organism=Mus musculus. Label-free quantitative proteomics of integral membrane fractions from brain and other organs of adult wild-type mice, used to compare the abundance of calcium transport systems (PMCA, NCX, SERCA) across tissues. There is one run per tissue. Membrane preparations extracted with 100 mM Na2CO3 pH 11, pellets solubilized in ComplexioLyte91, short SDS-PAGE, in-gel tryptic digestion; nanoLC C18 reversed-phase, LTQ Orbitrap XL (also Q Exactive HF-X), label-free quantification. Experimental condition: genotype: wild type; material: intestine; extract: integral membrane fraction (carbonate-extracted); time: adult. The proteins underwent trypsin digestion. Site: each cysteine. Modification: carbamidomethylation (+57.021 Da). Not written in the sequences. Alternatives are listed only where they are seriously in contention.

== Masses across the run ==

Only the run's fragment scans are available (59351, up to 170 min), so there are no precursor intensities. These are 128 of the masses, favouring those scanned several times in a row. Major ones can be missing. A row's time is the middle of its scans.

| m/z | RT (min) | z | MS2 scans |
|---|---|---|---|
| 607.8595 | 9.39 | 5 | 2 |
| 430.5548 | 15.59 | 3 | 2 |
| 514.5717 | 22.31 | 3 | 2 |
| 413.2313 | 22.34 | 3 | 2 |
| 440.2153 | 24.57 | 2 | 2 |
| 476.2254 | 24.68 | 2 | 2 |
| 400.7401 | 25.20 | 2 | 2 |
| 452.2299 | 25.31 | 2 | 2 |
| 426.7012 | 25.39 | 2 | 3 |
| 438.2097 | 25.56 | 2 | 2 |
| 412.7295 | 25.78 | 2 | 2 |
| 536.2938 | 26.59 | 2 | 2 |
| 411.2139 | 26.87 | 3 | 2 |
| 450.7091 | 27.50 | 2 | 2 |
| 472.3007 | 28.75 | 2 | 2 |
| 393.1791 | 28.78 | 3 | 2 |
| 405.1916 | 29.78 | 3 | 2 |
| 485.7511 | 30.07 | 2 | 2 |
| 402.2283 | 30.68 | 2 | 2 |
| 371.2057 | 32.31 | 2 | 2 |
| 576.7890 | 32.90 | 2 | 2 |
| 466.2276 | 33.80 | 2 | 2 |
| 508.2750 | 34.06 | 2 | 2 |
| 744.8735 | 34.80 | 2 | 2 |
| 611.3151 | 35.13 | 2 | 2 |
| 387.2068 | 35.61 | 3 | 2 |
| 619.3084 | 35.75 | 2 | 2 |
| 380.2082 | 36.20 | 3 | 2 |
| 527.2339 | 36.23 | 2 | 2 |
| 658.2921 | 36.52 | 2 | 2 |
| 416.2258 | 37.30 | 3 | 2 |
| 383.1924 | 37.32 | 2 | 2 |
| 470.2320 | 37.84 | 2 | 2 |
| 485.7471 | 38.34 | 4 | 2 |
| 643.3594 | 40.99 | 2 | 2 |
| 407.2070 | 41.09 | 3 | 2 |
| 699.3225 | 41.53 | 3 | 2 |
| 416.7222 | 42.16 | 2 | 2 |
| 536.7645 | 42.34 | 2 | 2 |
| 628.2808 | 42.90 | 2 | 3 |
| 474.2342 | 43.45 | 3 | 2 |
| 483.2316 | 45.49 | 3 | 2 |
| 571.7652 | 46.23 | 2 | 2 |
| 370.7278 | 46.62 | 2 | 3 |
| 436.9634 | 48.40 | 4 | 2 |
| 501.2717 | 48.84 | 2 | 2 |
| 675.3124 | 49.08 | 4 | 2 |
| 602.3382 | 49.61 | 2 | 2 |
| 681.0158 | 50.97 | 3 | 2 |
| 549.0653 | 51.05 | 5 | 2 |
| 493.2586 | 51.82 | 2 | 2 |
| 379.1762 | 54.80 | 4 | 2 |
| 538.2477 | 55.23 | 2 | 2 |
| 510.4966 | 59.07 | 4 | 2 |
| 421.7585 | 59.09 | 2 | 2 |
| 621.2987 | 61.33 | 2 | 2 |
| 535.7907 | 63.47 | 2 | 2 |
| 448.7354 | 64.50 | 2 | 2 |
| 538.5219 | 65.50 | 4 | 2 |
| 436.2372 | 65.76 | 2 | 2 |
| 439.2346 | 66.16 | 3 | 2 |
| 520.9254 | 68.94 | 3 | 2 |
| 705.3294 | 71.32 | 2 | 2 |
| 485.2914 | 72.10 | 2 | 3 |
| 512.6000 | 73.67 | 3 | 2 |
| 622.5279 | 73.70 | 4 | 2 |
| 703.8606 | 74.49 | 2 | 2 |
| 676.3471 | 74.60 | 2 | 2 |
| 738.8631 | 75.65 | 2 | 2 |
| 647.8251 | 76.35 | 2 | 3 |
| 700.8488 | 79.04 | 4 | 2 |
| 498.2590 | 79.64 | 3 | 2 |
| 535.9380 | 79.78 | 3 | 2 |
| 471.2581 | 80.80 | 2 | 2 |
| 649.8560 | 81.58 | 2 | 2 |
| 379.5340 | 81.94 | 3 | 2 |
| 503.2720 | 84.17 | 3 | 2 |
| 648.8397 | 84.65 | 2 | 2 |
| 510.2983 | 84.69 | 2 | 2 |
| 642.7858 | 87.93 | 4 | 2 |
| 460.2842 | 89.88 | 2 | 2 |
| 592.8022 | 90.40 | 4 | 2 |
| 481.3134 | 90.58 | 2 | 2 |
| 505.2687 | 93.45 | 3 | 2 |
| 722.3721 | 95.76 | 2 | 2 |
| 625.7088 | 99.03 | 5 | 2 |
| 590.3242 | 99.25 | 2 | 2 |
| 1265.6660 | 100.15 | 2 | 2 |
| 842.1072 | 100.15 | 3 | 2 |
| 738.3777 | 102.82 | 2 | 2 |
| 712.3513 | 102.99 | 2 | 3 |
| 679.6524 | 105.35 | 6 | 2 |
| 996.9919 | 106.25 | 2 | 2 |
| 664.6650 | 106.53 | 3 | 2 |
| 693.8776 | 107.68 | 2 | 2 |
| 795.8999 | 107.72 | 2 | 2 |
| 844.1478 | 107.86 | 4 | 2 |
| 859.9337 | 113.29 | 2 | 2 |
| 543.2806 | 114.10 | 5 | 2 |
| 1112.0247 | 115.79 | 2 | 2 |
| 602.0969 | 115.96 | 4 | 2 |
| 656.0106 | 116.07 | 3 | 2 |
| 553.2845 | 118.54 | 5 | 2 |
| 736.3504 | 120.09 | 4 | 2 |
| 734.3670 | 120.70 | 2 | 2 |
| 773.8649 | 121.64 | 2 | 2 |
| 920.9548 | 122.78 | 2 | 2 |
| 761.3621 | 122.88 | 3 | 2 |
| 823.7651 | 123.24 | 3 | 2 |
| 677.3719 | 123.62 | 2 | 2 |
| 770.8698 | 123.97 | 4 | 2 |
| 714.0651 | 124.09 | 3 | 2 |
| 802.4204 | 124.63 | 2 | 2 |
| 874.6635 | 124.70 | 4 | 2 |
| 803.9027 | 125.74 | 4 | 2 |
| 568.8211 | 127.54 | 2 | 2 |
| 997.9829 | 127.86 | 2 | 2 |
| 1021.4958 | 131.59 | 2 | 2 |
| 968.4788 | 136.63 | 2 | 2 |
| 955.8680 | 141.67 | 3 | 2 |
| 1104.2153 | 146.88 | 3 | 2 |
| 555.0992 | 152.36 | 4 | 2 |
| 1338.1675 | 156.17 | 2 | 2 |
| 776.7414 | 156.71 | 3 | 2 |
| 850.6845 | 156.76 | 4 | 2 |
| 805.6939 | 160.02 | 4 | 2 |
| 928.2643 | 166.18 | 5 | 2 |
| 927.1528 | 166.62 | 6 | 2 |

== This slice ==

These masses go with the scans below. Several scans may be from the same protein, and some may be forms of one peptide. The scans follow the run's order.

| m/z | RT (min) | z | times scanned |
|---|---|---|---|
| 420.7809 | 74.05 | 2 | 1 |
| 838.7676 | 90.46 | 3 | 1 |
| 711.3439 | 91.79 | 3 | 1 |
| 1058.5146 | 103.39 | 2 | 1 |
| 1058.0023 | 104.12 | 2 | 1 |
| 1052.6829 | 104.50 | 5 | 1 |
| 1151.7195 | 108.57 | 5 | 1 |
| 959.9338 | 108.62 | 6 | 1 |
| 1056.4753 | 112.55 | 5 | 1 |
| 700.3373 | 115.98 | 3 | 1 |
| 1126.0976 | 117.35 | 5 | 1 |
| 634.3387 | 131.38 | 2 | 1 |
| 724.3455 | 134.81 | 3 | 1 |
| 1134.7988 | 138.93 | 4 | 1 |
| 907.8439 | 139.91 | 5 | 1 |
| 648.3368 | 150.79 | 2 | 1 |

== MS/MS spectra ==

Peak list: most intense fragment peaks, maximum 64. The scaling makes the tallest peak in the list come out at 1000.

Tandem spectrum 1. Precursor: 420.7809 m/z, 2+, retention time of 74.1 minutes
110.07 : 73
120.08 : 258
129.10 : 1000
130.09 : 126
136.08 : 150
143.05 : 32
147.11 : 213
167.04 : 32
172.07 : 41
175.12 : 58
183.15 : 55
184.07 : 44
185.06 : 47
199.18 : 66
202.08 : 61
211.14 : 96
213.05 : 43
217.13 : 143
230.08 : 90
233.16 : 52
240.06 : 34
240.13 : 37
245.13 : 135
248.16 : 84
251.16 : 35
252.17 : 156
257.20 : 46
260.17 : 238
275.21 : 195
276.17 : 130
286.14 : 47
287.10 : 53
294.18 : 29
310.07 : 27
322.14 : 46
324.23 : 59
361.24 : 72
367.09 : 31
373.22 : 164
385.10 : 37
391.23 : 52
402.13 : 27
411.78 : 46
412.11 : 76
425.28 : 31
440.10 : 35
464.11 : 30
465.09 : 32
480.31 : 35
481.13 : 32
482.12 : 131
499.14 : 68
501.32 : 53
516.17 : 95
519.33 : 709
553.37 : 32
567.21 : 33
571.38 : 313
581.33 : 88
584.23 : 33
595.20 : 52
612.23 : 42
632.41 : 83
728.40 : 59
Annotation: y1-H2O at 129.10; y5 at 571.38; y1 at 147.11; b2-H2O at 252.17; y1-NH3 at 130.09; y2 at 248.16; y3 at 361.24; prec-H2O++ at 411.78; b4 at 480.31; y5-H2O at 553.37
Potential peptides:
1. (+27.99)-LKPILTK [85%]
Protein: Neprilysin (Mme, Q61391)

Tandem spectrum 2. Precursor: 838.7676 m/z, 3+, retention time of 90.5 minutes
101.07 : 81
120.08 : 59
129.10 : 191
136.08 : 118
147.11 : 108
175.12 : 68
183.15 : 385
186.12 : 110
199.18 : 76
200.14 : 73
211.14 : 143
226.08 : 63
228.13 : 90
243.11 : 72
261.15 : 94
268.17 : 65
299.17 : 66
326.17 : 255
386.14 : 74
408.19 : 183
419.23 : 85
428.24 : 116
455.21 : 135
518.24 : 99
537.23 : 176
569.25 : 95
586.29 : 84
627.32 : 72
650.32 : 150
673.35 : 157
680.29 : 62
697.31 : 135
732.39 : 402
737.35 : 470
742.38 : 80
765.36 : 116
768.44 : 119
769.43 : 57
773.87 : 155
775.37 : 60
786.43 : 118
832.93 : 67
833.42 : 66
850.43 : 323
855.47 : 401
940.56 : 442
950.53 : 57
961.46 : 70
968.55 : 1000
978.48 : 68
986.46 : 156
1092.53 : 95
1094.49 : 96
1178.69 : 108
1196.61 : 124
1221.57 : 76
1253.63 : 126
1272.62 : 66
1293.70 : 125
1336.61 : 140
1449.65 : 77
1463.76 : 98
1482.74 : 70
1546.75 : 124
Annotation: b8 at 968.55; y6 at 737.35; a8 at 940.56; b7 at 855.47; int. LP-CO at 183.15; y7 at 850.43; int. PID at 326.17; y1-H2O at 129.10; y3 at 408.19; y4 at 537.23; y6-CH4SO at 673.35; y13++ at 773.87; y5 at 650.32; int. LP at 211.14; y11 at 1336.61; int. PIDENQ at 697.31; int. PIDE at 455.21; b11 at 1293.70; y13 at 1546.75; b6 at 768.44; y7-CH4SO at 786.43; y13-NH3++ at 765.36; b7++ at 428.24; y1 at 147.11; b10 at 1178.69; y9 at 1092.53; int. PIDEN at 569.25; y2 at 261.15; b7-H2O++ at 419.23; immonium Q at 101.07; y10 at 1221.57; a2 at 199.18; int. NQ at 243.11; y8-NH3 at 961.46; y13-CH4SO at 1482.74; y8 at 978.48; b14++ at 832.93; b8-H2O at 950.53
Potential peptides:
1. LIRQEQSLPIDENQLSLEM(+15.99)NK [99%]
Protein: Neprilysin (Mme, Q61391)

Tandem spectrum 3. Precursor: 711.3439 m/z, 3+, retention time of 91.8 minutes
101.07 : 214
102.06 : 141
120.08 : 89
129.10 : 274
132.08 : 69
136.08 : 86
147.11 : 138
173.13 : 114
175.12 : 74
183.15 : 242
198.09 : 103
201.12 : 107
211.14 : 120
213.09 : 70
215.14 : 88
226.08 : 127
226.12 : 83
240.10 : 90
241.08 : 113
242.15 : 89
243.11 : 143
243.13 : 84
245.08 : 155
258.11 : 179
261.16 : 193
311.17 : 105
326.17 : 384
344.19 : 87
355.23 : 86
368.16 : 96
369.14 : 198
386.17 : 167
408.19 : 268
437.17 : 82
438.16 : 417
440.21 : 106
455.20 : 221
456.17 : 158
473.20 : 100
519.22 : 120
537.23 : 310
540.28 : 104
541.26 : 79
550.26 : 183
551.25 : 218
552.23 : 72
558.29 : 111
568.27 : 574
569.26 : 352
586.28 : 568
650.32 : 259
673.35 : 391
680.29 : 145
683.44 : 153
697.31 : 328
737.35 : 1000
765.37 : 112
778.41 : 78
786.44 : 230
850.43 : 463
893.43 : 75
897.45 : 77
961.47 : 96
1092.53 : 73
Relative to scan 2, this peptide measures about 382.27 Da lighter. Recurring here: scan 2's y1, y2, y3, y4, y5, y6, y7 and y9. Moved by the same mass: that scan's b6 to 386.17 (b3 here), b7 to 473.20 (b4 here), b8 to 586.28 (b5 here).
Annotation: y6 at 737.35; b5-H2O at 568.27; b5 at 586.28; y7 at 850.43; y6-CH4SO at 673.35; int. PID at 326.17; b5-NH3 at 569.26; int. PIDENQ at 697.31; y4 at 537.23; y1-H2O at 129.10; y3 at 408.19; y5 at 650.32; int. LP-CO at 183.15; y7-CH4SO at 786.44; a1 at 101.07; b3-NH3 at 369.14; y2 at 261.16; b2 at 258.11; b3 at 386.17; int. DE at 245.08; int. NQ at 243.11; immonium E at 102.06; y1 at 147.11; int. LP at 211.14; y4-H2O at 519.22; int. SL-CO at 173.13; b2-NH3 at 241.08; a5 at 558.29; int. SL at 201.12; b4 at 473.20; y8-NH3 at 961.47; b3-H2O at 368.16; b2-H2O at 240.10; int. QL at 242.15; int. LE-CO at 215.14; y3-CH4SO at 344.19; int. LE at 243.13; b7-H2O at 778.41; b8-H2O at 893.43; y9 at 1092.53
Potential peptides:
1. QEQSLPIDENQLSLEM(+15.99)NK [99%]
Protein: Neprilysin (Mme, Q61391)

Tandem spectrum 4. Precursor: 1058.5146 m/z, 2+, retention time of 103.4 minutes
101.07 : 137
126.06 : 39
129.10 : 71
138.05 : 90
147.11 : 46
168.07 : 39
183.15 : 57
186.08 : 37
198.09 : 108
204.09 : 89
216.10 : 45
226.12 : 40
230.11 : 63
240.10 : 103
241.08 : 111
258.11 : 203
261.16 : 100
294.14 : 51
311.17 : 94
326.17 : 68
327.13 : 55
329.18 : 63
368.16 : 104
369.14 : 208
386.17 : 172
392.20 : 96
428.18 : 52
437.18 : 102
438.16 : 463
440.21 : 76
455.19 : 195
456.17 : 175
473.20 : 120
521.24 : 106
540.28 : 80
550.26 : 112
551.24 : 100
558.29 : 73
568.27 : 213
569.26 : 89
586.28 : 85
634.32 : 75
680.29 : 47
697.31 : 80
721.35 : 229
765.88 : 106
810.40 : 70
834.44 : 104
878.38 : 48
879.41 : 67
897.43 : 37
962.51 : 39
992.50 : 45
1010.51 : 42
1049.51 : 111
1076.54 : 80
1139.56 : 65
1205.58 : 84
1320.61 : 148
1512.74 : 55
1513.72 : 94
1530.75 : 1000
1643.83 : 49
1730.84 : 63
Against scan 3, the neutral mass is about 16.00 Da lighter. Shared peaks include scan 3's b2, b3, b4, b5, y1 and y2. Moved by the same mass: that scan's y3 to 392.20, y4 to 521.24, y5 to 634.32, y6 to 721.35, y7 to 834.44.
Annotation: y13 at 1530.75; y6 at 721.35; b5-H2O at 568.27; b3-NH3 at 369.14; b2 at 258.11; b4-H2O at 455.19; b4-NH3 at 456.17; b3 at 386.17; y11 at 1320.61; a1 at 101.07; b4 at 473.20; prec-H2O++ at 1049.51; b2-NH3 at 241.08; int. QS-H2O at 198.09; y4 at 521.24; y13++ at 765.88; b3-H2O at 368.16; y7 at 834.44; b2-H2O at 240.10; y2 at 261.16; y3 at 392.20; y13-NH3 at 1513.72; int. QSL-H2O at 311.17; b5-NH3 at 569.26; b5 at 586.28; y10 at 1205.58; y9 at 1076.54; int. PIDENQ at 697.31; y5 at 634.32; a5 at 558.29; y1-H2O at 129.10; int. PID at 326.17; a2 at 230.11; int. QSL at 329.18; y13-H2O at 1512.74; y14 at 1643.83; y1 at 147.11; int. QS at 216.10; y8 at 962.51
Potential peptides:
1. QEQSLPIDENQLSLEMNK [99%]
Protein: Neprilysin (Mme, Q61391)

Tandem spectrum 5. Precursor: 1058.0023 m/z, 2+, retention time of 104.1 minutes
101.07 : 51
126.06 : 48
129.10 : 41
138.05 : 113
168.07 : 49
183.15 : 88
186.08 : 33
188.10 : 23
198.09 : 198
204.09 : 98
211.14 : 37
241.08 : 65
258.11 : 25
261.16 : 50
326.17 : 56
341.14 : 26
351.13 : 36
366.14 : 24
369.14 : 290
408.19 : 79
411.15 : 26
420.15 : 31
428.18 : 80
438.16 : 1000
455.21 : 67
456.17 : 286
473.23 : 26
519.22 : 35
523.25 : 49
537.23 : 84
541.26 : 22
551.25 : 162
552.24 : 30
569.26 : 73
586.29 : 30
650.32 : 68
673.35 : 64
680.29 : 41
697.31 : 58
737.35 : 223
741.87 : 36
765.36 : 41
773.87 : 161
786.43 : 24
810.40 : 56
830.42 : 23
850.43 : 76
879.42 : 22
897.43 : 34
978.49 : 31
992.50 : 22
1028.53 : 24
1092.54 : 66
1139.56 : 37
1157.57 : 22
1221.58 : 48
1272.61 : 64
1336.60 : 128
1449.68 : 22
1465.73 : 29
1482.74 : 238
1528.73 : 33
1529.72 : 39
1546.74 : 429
Against scan 3, this peptide measures about 17.02 Da lighter. Recurring here: that scan's y2, y3, y4, y5, y6, y7 and y9. Moved by the same mass: that scan's b2 to 241.08, b3 to 369.14, b4 to 456.17, b5 to 569.26.
Annotation: b4-H2O at 438.16; y13 at 1546.74; b3 at 369.14; b4 at 456.17; y13-CH4SO at 1482.74; y6 at 737.35; b5-H2O at 551.25; y13++ at 773.87; y11 at 1336.60; int. LP-CO at 183.15; y4 at 537.23; a4 at 428.18; y3 at 408.19; y7 at 850.43; b5 at 569.26; y5 at 650.32; int. PIDE at 455.21; y9 at 1092.54; b2 at 241.08; y6-CH4SO at 673.35; int. PIDENQ at 697.31; int. PID at 326.17; immonium Q at 101.07; y2 at 261.16; y10 at 1221.58; y13-NH3++ at 765.36; y1-H2O at 129.10; y13-NH3 at 1529.72; int. LP at 211.14; b3-H2O at 351.13; y13-CH4SO++ at 741.87; y4-H2O at 519.22; y13-H2O at 1528.73; y8 at 978.49; y4-CH4SO at 473.23; a3 at 341.14; int. EQ at 258.11; y7-CH4SO at 786.43; y9-CH4SO at 1028.53; y14++ at 830.42; y10-CH4SO at 1157.57; y12 at 1449.68; a5 at 541.26
Potential peptides:
1. (-17.03)-QEQSLPIDENQLSLEM(+15.99)NK [99%]
Protein: Neprilysin (Mme, Q61391)

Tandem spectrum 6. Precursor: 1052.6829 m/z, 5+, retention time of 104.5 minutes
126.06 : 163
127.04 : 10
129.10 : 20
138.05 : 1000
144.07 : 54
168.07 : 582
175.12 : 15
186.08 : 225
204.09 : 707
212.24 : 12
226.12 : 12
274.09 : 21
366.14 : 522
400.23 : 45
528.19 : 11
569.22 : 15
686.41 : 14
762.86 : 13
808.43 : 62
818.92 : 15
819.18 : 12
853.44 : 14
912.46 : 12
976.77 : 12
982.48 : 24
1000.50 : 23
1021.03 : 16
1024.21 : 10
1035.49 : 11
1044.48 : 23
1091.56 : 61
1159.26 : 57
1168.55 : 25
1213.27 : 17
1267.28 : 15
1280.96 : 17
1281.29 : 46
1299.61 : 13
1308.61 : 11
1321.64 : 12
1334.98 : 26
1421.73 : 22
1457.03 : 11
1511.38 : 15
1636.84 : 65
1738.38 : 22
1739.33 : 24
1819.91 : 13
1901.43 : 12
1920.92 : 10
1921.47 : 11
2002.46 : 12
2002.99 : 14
Annotation: oxonium HexNAc fragment at 138.05; oxonium HexNAc at 204.09; oxonium HexNAc-2H2O at 168.07; oxonium HexHexNAc at 366.14; oxonium HexNAc-H2O at 186.08; Y1++ at 1636.84; Y1+++ at 1091.56; Y2+++ at 1159.26; oxonium HexNAc fragment at 144.07; y3 at 400.23; y24++ at 1421.73; Y2++ at 1738.38; oxonium NeuAc-H2O at 274.09; Y3+++ at 1213.27; y1 at 175.12; Y4+++ at 1267.28; Y1++++ at 818.92; y22-H2O++ at 1299.61; Y1++++ isotope at 819.18; y7 at 912.46; int. QP at 226.12; oxonium Hex2HexNAc at 528.19; y22++ at 1308.61
Potential peptides:
1. KVLINFFVGTDDKNSTQHIIHFDQPR carrying about 2190 Da of N-glycan of unsettled composition [90%]
Protein: Neprilysin (Mme, Q61391)

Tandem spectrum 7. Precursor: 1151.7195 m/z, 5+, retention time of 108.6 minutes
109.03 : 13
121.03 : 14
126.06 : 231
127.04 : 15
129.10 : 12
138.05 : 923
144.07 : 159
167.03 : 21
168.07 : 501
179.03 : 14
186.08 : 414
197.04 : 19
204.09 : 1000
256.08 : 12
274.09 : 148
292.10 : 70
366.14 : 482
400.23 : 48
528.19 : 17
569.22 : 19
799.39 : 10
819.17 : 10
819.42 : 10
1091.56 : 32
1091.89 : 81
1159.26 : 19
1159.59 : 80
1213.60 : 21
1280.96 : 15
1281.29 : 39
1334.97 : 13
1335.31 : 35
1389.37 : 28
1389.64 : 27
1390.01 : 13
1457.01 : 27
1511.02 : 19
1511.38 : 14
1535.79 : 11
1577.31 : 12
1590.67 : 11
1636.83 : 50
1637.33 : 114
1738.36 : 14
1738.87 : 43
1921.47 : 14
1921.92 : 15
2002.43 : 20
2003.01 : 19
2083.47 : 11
Annotation: no assignments
Potential peptides: unassigned

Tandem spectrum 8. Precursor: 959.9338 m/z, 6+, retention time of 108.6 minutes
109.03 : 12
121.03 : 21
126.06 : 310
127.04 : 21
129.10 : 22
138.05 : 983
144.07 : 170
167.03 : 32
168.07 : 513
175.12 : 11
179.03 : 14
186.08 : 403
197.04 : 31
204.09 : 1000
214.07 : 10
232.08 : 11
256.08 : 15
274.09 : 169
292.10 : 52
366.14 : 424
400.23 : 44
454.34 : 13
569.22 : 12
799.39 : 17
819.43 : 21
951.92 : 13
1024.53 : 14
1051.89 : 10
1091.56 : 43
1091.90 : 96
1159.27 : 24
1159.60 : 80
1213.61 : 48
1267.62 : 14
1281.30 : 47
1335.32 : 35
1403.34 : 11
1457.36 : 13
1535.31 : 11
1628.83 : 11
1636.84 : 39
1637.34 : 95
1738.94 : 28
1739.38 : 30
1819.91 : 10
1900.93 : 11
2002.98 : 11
Annotation: no assignments
Potential peptides: none found

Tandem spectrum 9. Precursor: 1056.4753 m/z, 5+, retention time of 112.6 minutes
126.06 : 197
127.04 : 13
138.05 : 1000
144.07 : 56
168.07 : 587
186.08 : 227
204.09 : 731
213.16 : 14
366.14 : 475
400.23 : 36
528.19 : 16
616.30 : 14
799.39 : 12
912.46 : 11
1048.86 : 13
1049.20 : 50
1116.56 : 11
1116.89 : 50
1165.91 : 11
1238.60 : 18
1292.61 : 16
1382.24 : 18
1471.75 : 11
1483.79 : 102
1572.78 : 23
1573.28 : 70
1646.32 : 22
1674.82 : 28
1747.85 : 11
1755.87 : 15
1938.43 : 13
Annotation: no assignments
Potential peptides: unidentified

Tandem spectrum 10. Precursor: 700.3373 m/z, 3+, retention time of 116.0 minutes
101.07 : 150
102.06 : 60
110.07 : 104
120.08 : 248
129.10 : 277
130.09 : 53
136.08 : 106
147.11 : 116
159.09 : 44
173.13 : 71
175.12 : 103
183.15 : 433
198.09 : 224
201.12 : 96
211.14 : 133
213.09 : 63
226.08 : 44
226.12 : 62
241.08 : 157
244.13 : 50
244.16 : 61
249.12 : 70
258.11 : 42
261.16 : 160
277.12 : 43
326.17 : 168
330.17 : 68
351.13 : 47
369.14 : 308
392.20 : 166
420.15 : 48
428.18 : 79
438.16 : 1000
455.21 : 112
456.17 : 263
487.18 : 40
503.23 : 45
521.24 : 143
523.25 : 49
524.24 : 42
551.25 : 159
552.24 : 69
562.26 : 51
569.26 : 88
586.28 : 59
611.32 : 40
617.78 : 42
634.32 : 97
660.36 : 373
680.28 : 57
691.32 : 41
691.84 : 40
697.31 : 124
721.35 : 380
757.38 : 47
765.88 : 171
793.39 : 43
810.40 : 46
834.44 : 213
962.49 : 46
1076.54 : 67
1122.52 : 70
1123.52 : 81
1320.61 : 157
Relative to scan 5, the neutral mass is about 16.00 Da lighter. Recurring here: that scan's b2, b3, b4, b5 and y2. Moved by the same mass: scan 5's y3 to 392.20, y4 to 521.24, y5 to 634.32, y6 to 721.35, y7 to 834.44.
Annotation: b4-H2O at 438.16; int. LP-CO at 183.15; y6 at 721.35; b3 at 369.14; y1-H2O at 129.10; b4 at 456.17; y7 at 834.44; y13++ at 765.88; int. PID at 326.17; y3 at 392.20; y2 at 261.16; b5-H2O at 551.25; b2 at 241.08; y11 at 1320.61; immonium Q at 101.07; y4 at 521.24; int. LP at 211.14; int. PIDENQ at 697.31; y1 at 147.11; int. PIDE at 455.21; y5 at 634.32; int. SL at 201.12; b5 at 569.26; a4 at 428.18; int. SL-CO at 173.13; int. SLE at 330.17; y9 at 1076.54; a2 at 213.09; immonium E at 102.06; y1-NH3 at 130.09; y2-NH3 at 244.13; b3-H2O at 351.13; y4-H2O at 503.23; int. EQ at 258.11; int. DENQ at 487.18
Potential peptides:
1. (-17.03)-QEQSLPIDENQLSLEMNK [99%]
Protein: Neprilysin (Mme, Q61391)

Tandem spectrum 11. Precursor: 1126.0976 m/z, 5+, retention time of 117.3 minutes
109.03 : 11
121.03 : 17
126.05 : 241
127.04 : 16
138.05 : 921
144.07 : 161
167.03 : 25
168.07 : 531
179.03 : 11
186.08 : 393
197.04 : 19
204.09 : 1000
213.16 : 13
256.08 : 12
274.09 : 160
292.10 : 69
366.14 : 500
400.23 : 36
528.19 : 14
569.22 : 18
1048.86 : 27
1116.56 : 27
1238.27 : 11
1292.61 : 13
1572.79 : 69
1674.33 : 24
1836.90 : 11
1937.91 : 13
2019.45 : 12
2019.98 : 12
Annotation: no assignments
Potential peptides: unknown

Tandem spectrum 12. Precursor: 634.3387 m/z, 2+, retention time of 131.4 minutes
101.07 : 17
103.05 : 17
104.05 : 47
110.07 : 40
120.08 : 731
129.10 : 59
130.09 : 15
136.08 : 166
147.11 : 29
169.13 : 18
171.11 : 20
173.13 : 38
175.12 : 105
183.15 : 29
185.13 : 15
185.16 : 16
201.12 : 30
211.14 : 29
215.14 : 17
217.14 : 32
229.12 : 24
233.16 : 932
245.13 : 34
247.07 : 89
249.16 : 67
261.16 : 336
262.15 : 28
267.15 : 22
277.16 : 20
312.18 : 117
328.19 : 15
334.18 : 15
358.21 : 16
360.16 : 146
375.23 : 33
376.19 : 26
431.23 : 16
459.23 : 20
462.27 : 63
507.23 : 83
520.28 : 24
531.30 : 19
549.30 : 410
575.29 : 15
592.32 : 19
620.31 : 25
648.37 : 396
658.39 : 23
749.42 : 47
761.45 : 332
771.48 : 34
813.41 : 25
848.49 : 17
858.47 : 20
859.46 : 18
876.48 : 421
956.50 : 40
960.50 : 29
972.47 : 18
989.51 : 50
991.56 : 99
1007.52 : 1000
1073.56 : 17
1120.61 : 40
Annotation: y9 at 1007.52; a2 at 233.16; immonium F at 120.08; y8 at 876.48; y5 at 549.30; y6 at 648.37; b2 at 261.16; y7 at 761.45; int. IMD at 360.16; y1 at 175.12; int. MD at 247.07; b4 at 507.23; y4 at 462.27; y9-H2O at 989.51; immonium M at 104.05; y10 at 1120.61; int. SL-CO at 173.13; y3 at 375.23; int. SL at 201.12; y2 at 262.15; b5 at 620.31; int. DL at 229.12; y8-H2O at 858.47; int. MDLV at 459.23; a5 at 592.32; y8-NH3 at 859.46; y3-NH3 at 358.21; int. DLV at 328.19
Potential peptides:
1. FIMDLVSSLSR [99%]
Protein: Neprilysin (Mme, Q61391)

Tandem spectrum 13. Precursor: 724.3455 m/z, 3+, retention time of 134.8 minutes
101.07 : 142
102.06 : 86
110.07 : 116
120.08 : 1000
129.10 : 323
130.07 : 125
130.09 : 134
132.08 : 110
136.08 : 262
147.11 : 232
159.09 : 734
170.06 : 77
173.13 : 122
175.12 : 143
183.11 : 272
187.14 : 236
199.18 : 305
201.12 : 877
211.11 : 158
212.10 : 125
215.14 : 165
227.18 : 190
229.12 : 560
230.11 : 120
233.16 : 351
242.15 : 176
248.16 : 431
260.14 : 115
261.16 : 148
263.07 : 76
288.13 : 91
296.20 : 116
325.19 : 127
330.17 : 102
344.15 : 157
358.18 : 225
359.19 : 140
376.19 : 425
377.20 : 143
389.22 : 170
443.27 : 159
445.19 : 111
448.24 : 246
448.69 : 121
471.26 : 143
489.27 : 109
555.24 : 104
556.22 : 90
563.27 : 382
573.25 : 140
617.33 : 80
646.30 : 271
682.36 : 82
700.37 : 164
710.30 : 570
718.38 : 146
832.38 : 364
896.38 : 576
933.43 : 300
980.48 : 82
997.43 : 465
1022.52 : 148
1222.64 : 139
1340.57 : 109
Annotation: immonium F at 120.08; a2 at 201.12; immonium W at 159.09; y7 at 896.38; y6 at 710.30; b2 at 229.12; y8 at 997.43; y2 at 248.16; b3 at 376.19; y5 at 563.27; y7-CH4SO at 832.38; int. FI-CO at 233.16; y1-H2O at 129.10; y8-CH4SO at 933.43; y6-CH4SO at 646.30; y4 at 448.24; int. TL-CO at 187.14; y1 at 147.11; b3-H2O at 358.18; int. IQ at 242.15; int. FIQ at 389.22; int. TL at 215.14; b6-H2O at 700.37; b2-H2O at 211.11; int. LDD at 344.15; int. FI at 261.16; b6 at 718.38; b4-H2O at 471.26; y3 at 377.20; immonium Q at 101.07; y3-H2O at 359.19; y1-NH3 at 130.09; int. QT-H2O at 212.10; y7++ at 448.69; int. QT at 230.11; int. TW-CO at 260.14; int. TLDD at 445.19; y11 at 1340.57; b4 at 489.27; int. TLD at 330.17; int. TW at 288.13; a1 at 102.06; b5 at 617.33; int. M(+15.99)D at 263.07
Potential peptides:
1. EVFIQTLDDLTWM(+15.99)DAETK [99%]
Protein: Neprilysin (Mme, Q61391)

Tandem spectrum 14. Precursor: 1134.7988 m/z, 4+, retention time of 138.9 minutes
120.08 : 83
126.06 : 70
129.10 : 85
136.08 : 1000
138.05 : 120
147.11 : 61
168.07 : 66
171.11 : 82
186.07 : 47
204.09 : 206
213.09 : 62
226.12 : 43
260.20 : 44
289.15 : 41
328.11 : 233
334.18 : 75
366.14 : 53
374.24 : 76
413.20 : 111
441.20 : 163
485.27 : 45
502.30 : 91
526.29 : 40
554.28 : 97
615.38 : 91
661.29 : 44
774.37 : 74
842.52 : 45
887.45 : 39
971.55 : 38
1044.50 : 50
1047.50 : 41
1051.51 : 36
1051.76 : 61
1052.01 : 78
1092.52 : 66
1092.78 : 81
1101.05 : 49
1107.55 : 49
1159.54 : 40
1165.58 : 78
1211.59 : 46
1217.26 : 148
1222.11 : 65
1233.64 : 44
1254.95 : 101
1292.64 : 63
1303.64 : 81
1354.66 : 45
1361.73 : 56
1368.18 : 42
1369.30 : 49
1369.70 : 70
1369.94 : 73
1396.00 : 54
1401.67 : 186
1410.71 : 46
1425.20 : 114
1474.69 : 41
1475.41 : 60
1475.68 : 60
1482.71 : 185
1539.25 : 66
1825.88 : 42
Annotation: immonium Y at 136.08; int. PDD at 328.11; y34+++ at 1401.67; y23++ at 1482.71; int. PDDI at 441.20; y29+++ at 1217.26; y22++ at 1425.20; y30+++ at 1254.95; int. PDDII at 554.28; y4 at 502.30; y5 at 615.38; y1-H2O at 129.10; immonium F at 120.08; b2 at 171.11; y20++ at 1303.64; y18++ at 1165.58; y34++++ 2nd isotope at 1052.01; y3 at 374.24; b3 at 334.18; b7 at 774.37; y24++ at 1539.25; y17-NH3++ at 1092.52; y19++ at 1222.11; y31+++ at 1292.64; int. PD at 213.09; y34++++ isotope at 1051.76; y1 at 147.11; y16++ at 1044.50; y17++ at 1101.05; y33+++ at 1369.30; y11 at 1410.71; y4-NH3 at 485.27; y7 at 842.52; b23-H2O++ at 1354.66; b6 at 661.29; y2 at 260.20; y21++ at 1368.18; b18++ at 1047.50; b20-H2O++ at 1159.54; b8 at 887.45; y8 at 971.55; y34++++ at 1051.51
Potential peptides:
1. IGYPDDIISNENKLN(+0.98)NEYLELNYREDEYFENIIQNLK [70%]
2. IGYPDDIISNENKLNN(+0.98)EYLELNYREDEYFENIIQNLK [25%]
Same sequence; the site is what is uncertain.
Protein: Neprilysin (Mme, Q61391)

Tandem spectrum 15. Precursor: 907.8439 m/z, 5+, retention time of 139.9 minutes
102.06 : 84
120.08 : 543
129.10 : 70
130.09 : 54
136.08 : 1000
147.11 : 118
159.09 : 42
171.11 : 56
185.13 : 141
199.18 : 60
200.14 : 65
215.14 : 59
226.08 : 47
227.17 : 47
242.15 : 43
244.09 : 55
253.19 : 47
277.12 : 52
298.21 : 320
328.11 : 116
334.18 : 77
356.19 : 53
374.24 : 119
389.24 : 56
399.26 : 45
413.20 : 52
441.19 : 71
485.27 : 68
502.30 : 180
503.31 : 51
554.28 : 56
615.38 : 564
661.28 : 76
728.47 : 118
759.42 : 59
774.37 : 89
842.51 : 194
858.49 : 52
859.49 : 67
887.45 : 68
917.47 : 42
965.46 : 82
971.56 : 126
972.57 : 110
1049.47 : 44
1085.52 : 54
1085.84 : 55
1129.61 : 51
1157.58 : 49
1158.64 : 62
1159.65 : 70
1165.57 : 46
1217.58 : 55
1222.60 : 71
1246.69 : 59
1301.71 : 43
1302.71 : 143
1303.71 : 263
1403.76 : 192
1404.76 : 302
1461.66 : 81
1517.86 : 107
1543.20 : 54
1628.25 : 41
Annotation: immonium Y at 136.08; y5 at 615.38; immonium F at 120.08; y7 at 842.51; y4 at 502.30; y8 at 971.56; y3 at 374.24; y6 at 728.47; y1 at 147.11; int. PDD at 328.11; b7 at 774.37; immonium E at 102.06; b17++ at 965.46; b3 at 334.18; b6 at 661.28; y1-H2O at 129.10; b8 at 887.45; y4-NH3 at 485.27; int. II-CO at 199.18; int. PDDII at 554.28; b2 at 171.11; int. NE at 244.09; b11 at 1217.58; b27+++ at 1085.52; y1-NH3 at 130.09; int. IQN at 356.19; int. FE at 277.12; int. II at 227.17; int. NE-H2O at 226.08; y18++ at 1165.57; int. IQ at 242.15
Potential peptides:
1. IGYPDDIISNENKLNNEYLELNYREDEYFENIIQNLK [90%]
Protein: Neprilysin (Mme, Q61391)
Another precursor seems to contribute: ALIITGSWLNEILLEK [z=2] - b2 at 185.13; b3 at 298.21; y3 at 389.24; y7 at 858.49; y11 at 1301.71

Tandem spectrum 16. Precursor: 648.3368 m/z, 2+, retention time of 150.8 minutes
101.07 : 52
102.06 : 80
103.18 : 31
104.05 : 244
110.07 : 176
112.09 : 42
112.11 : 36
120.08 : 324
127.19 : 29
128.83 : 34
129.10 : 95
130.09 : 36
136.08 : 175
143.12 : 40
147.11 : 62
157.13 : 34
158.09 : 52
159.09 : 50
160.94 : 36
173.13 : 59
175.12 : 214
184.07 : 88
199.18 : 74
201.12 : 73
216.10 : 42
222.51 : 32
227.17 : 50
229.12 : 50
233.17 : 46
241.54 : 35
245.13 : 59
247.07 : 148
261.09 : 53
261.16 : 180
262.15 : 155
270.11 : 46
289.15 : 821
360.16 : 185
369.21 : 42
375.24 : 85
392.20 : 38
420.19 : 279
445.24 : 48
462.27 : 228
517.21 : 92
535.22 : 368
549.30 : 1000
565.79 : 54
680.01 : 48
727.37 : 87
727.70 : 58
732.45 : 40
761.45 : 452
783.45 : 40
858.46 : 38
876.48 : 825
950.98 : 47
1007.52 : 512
Against scan 12, this peptide measures about 28.00 Da heavier. Recurring here: that scan's y1, y2, y3, y4, y5, y7, y8 and y9. Moved by the same mass: that scan's b2 to 289.15, b4 to 535.22.
Annotation: y5 at 549.30; y8 at 876.48; b2 at 289.15; y9 at 1007.52; y7 at 761.45; b4 at 535.22; immonium F at 120.08; b3 at 420.19; immonium M at 104.05; y4 at 462.27; y1 at 175.12; int. IMD at 360.16; a2 at 261.16; y2 at 262.15; int. MD at 247.07; b4-H2O at 517.21; y3 at 375.24; int. SL at 201.12; int. SL-CO at 173.13; y2-NH3 at 245.13; y1-NH3 at 158.09; int. DL at 229.12; y4-NH3 at 445.24; immonium R-NH3 at 112.09; y8-H2O at 858.46; a3 at 392.20
Potential peptides:
1. (+27.99)-FIMDLVSSLSR [90%]
Protein: Neprilysin (Mme, Q61391)

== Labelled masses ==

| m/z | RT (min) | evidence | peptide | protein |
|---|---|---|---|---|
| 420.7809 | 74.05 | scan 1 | (+27.99)-LKPILTK | Mme |
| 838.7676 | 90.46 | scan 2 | LIRQEQSLPIDENQLSLEM(+15.99)NK | Mme |
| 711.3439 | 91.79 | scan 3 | QEQSLPIDENQLSLEM(+15.99)NK | Mme |
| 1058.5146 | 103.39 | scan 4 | QEQSLPIDENQLSLEMNK | Mme |
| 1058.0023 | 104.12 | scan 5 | (-17.03)-QEQSLPIDENQLSLEM(+15.99)NK | Mme |
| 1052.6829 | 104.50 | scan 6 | KVLINFFVGTDDKNSTQHIIHFDQPR plus an N-glycan near 2190 Da; its composition is open | Mme |
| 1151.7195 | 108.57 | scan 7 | unknown | - |
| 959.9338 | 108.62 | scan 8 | unknown | - |
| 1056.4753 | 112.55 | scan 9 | unknown | - |
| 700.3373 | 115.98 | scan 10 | (-17.03)-QEQSLPIDENQLSLEMNK | Mme |
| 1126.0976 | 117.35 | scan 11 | unknown | - |
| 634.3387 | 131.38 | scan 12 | FIMDLVSSLSR | Mme |
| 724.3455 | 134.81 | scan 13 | EVFIQTLDDLTWM(+15.99)DAETK | Mme |
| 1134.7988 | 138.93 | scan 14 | IGYPDDIISNENKLN(+0.98)NEYLELNYREDEYFENIIQNLK (site uncertain) | Mme |
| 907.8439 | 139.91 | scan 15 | IGYPDDIISNENKLNNEYLELNYREDEYFENIIQNLK | Mme |
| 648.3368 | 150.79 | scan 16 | (+27.99)-FIMDLVSSLSR | Mme |

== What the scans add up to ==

- Scans 1, 2, 3, 4, 5, 6, 10, 12, 13, 14, 15 and 16: 7 peptides of Neprilysin (Mme, Q61391). These scans cover residues 198-223, 255-275, 355-361, 375-385, 449-466 and 480-516 of its 750 residues.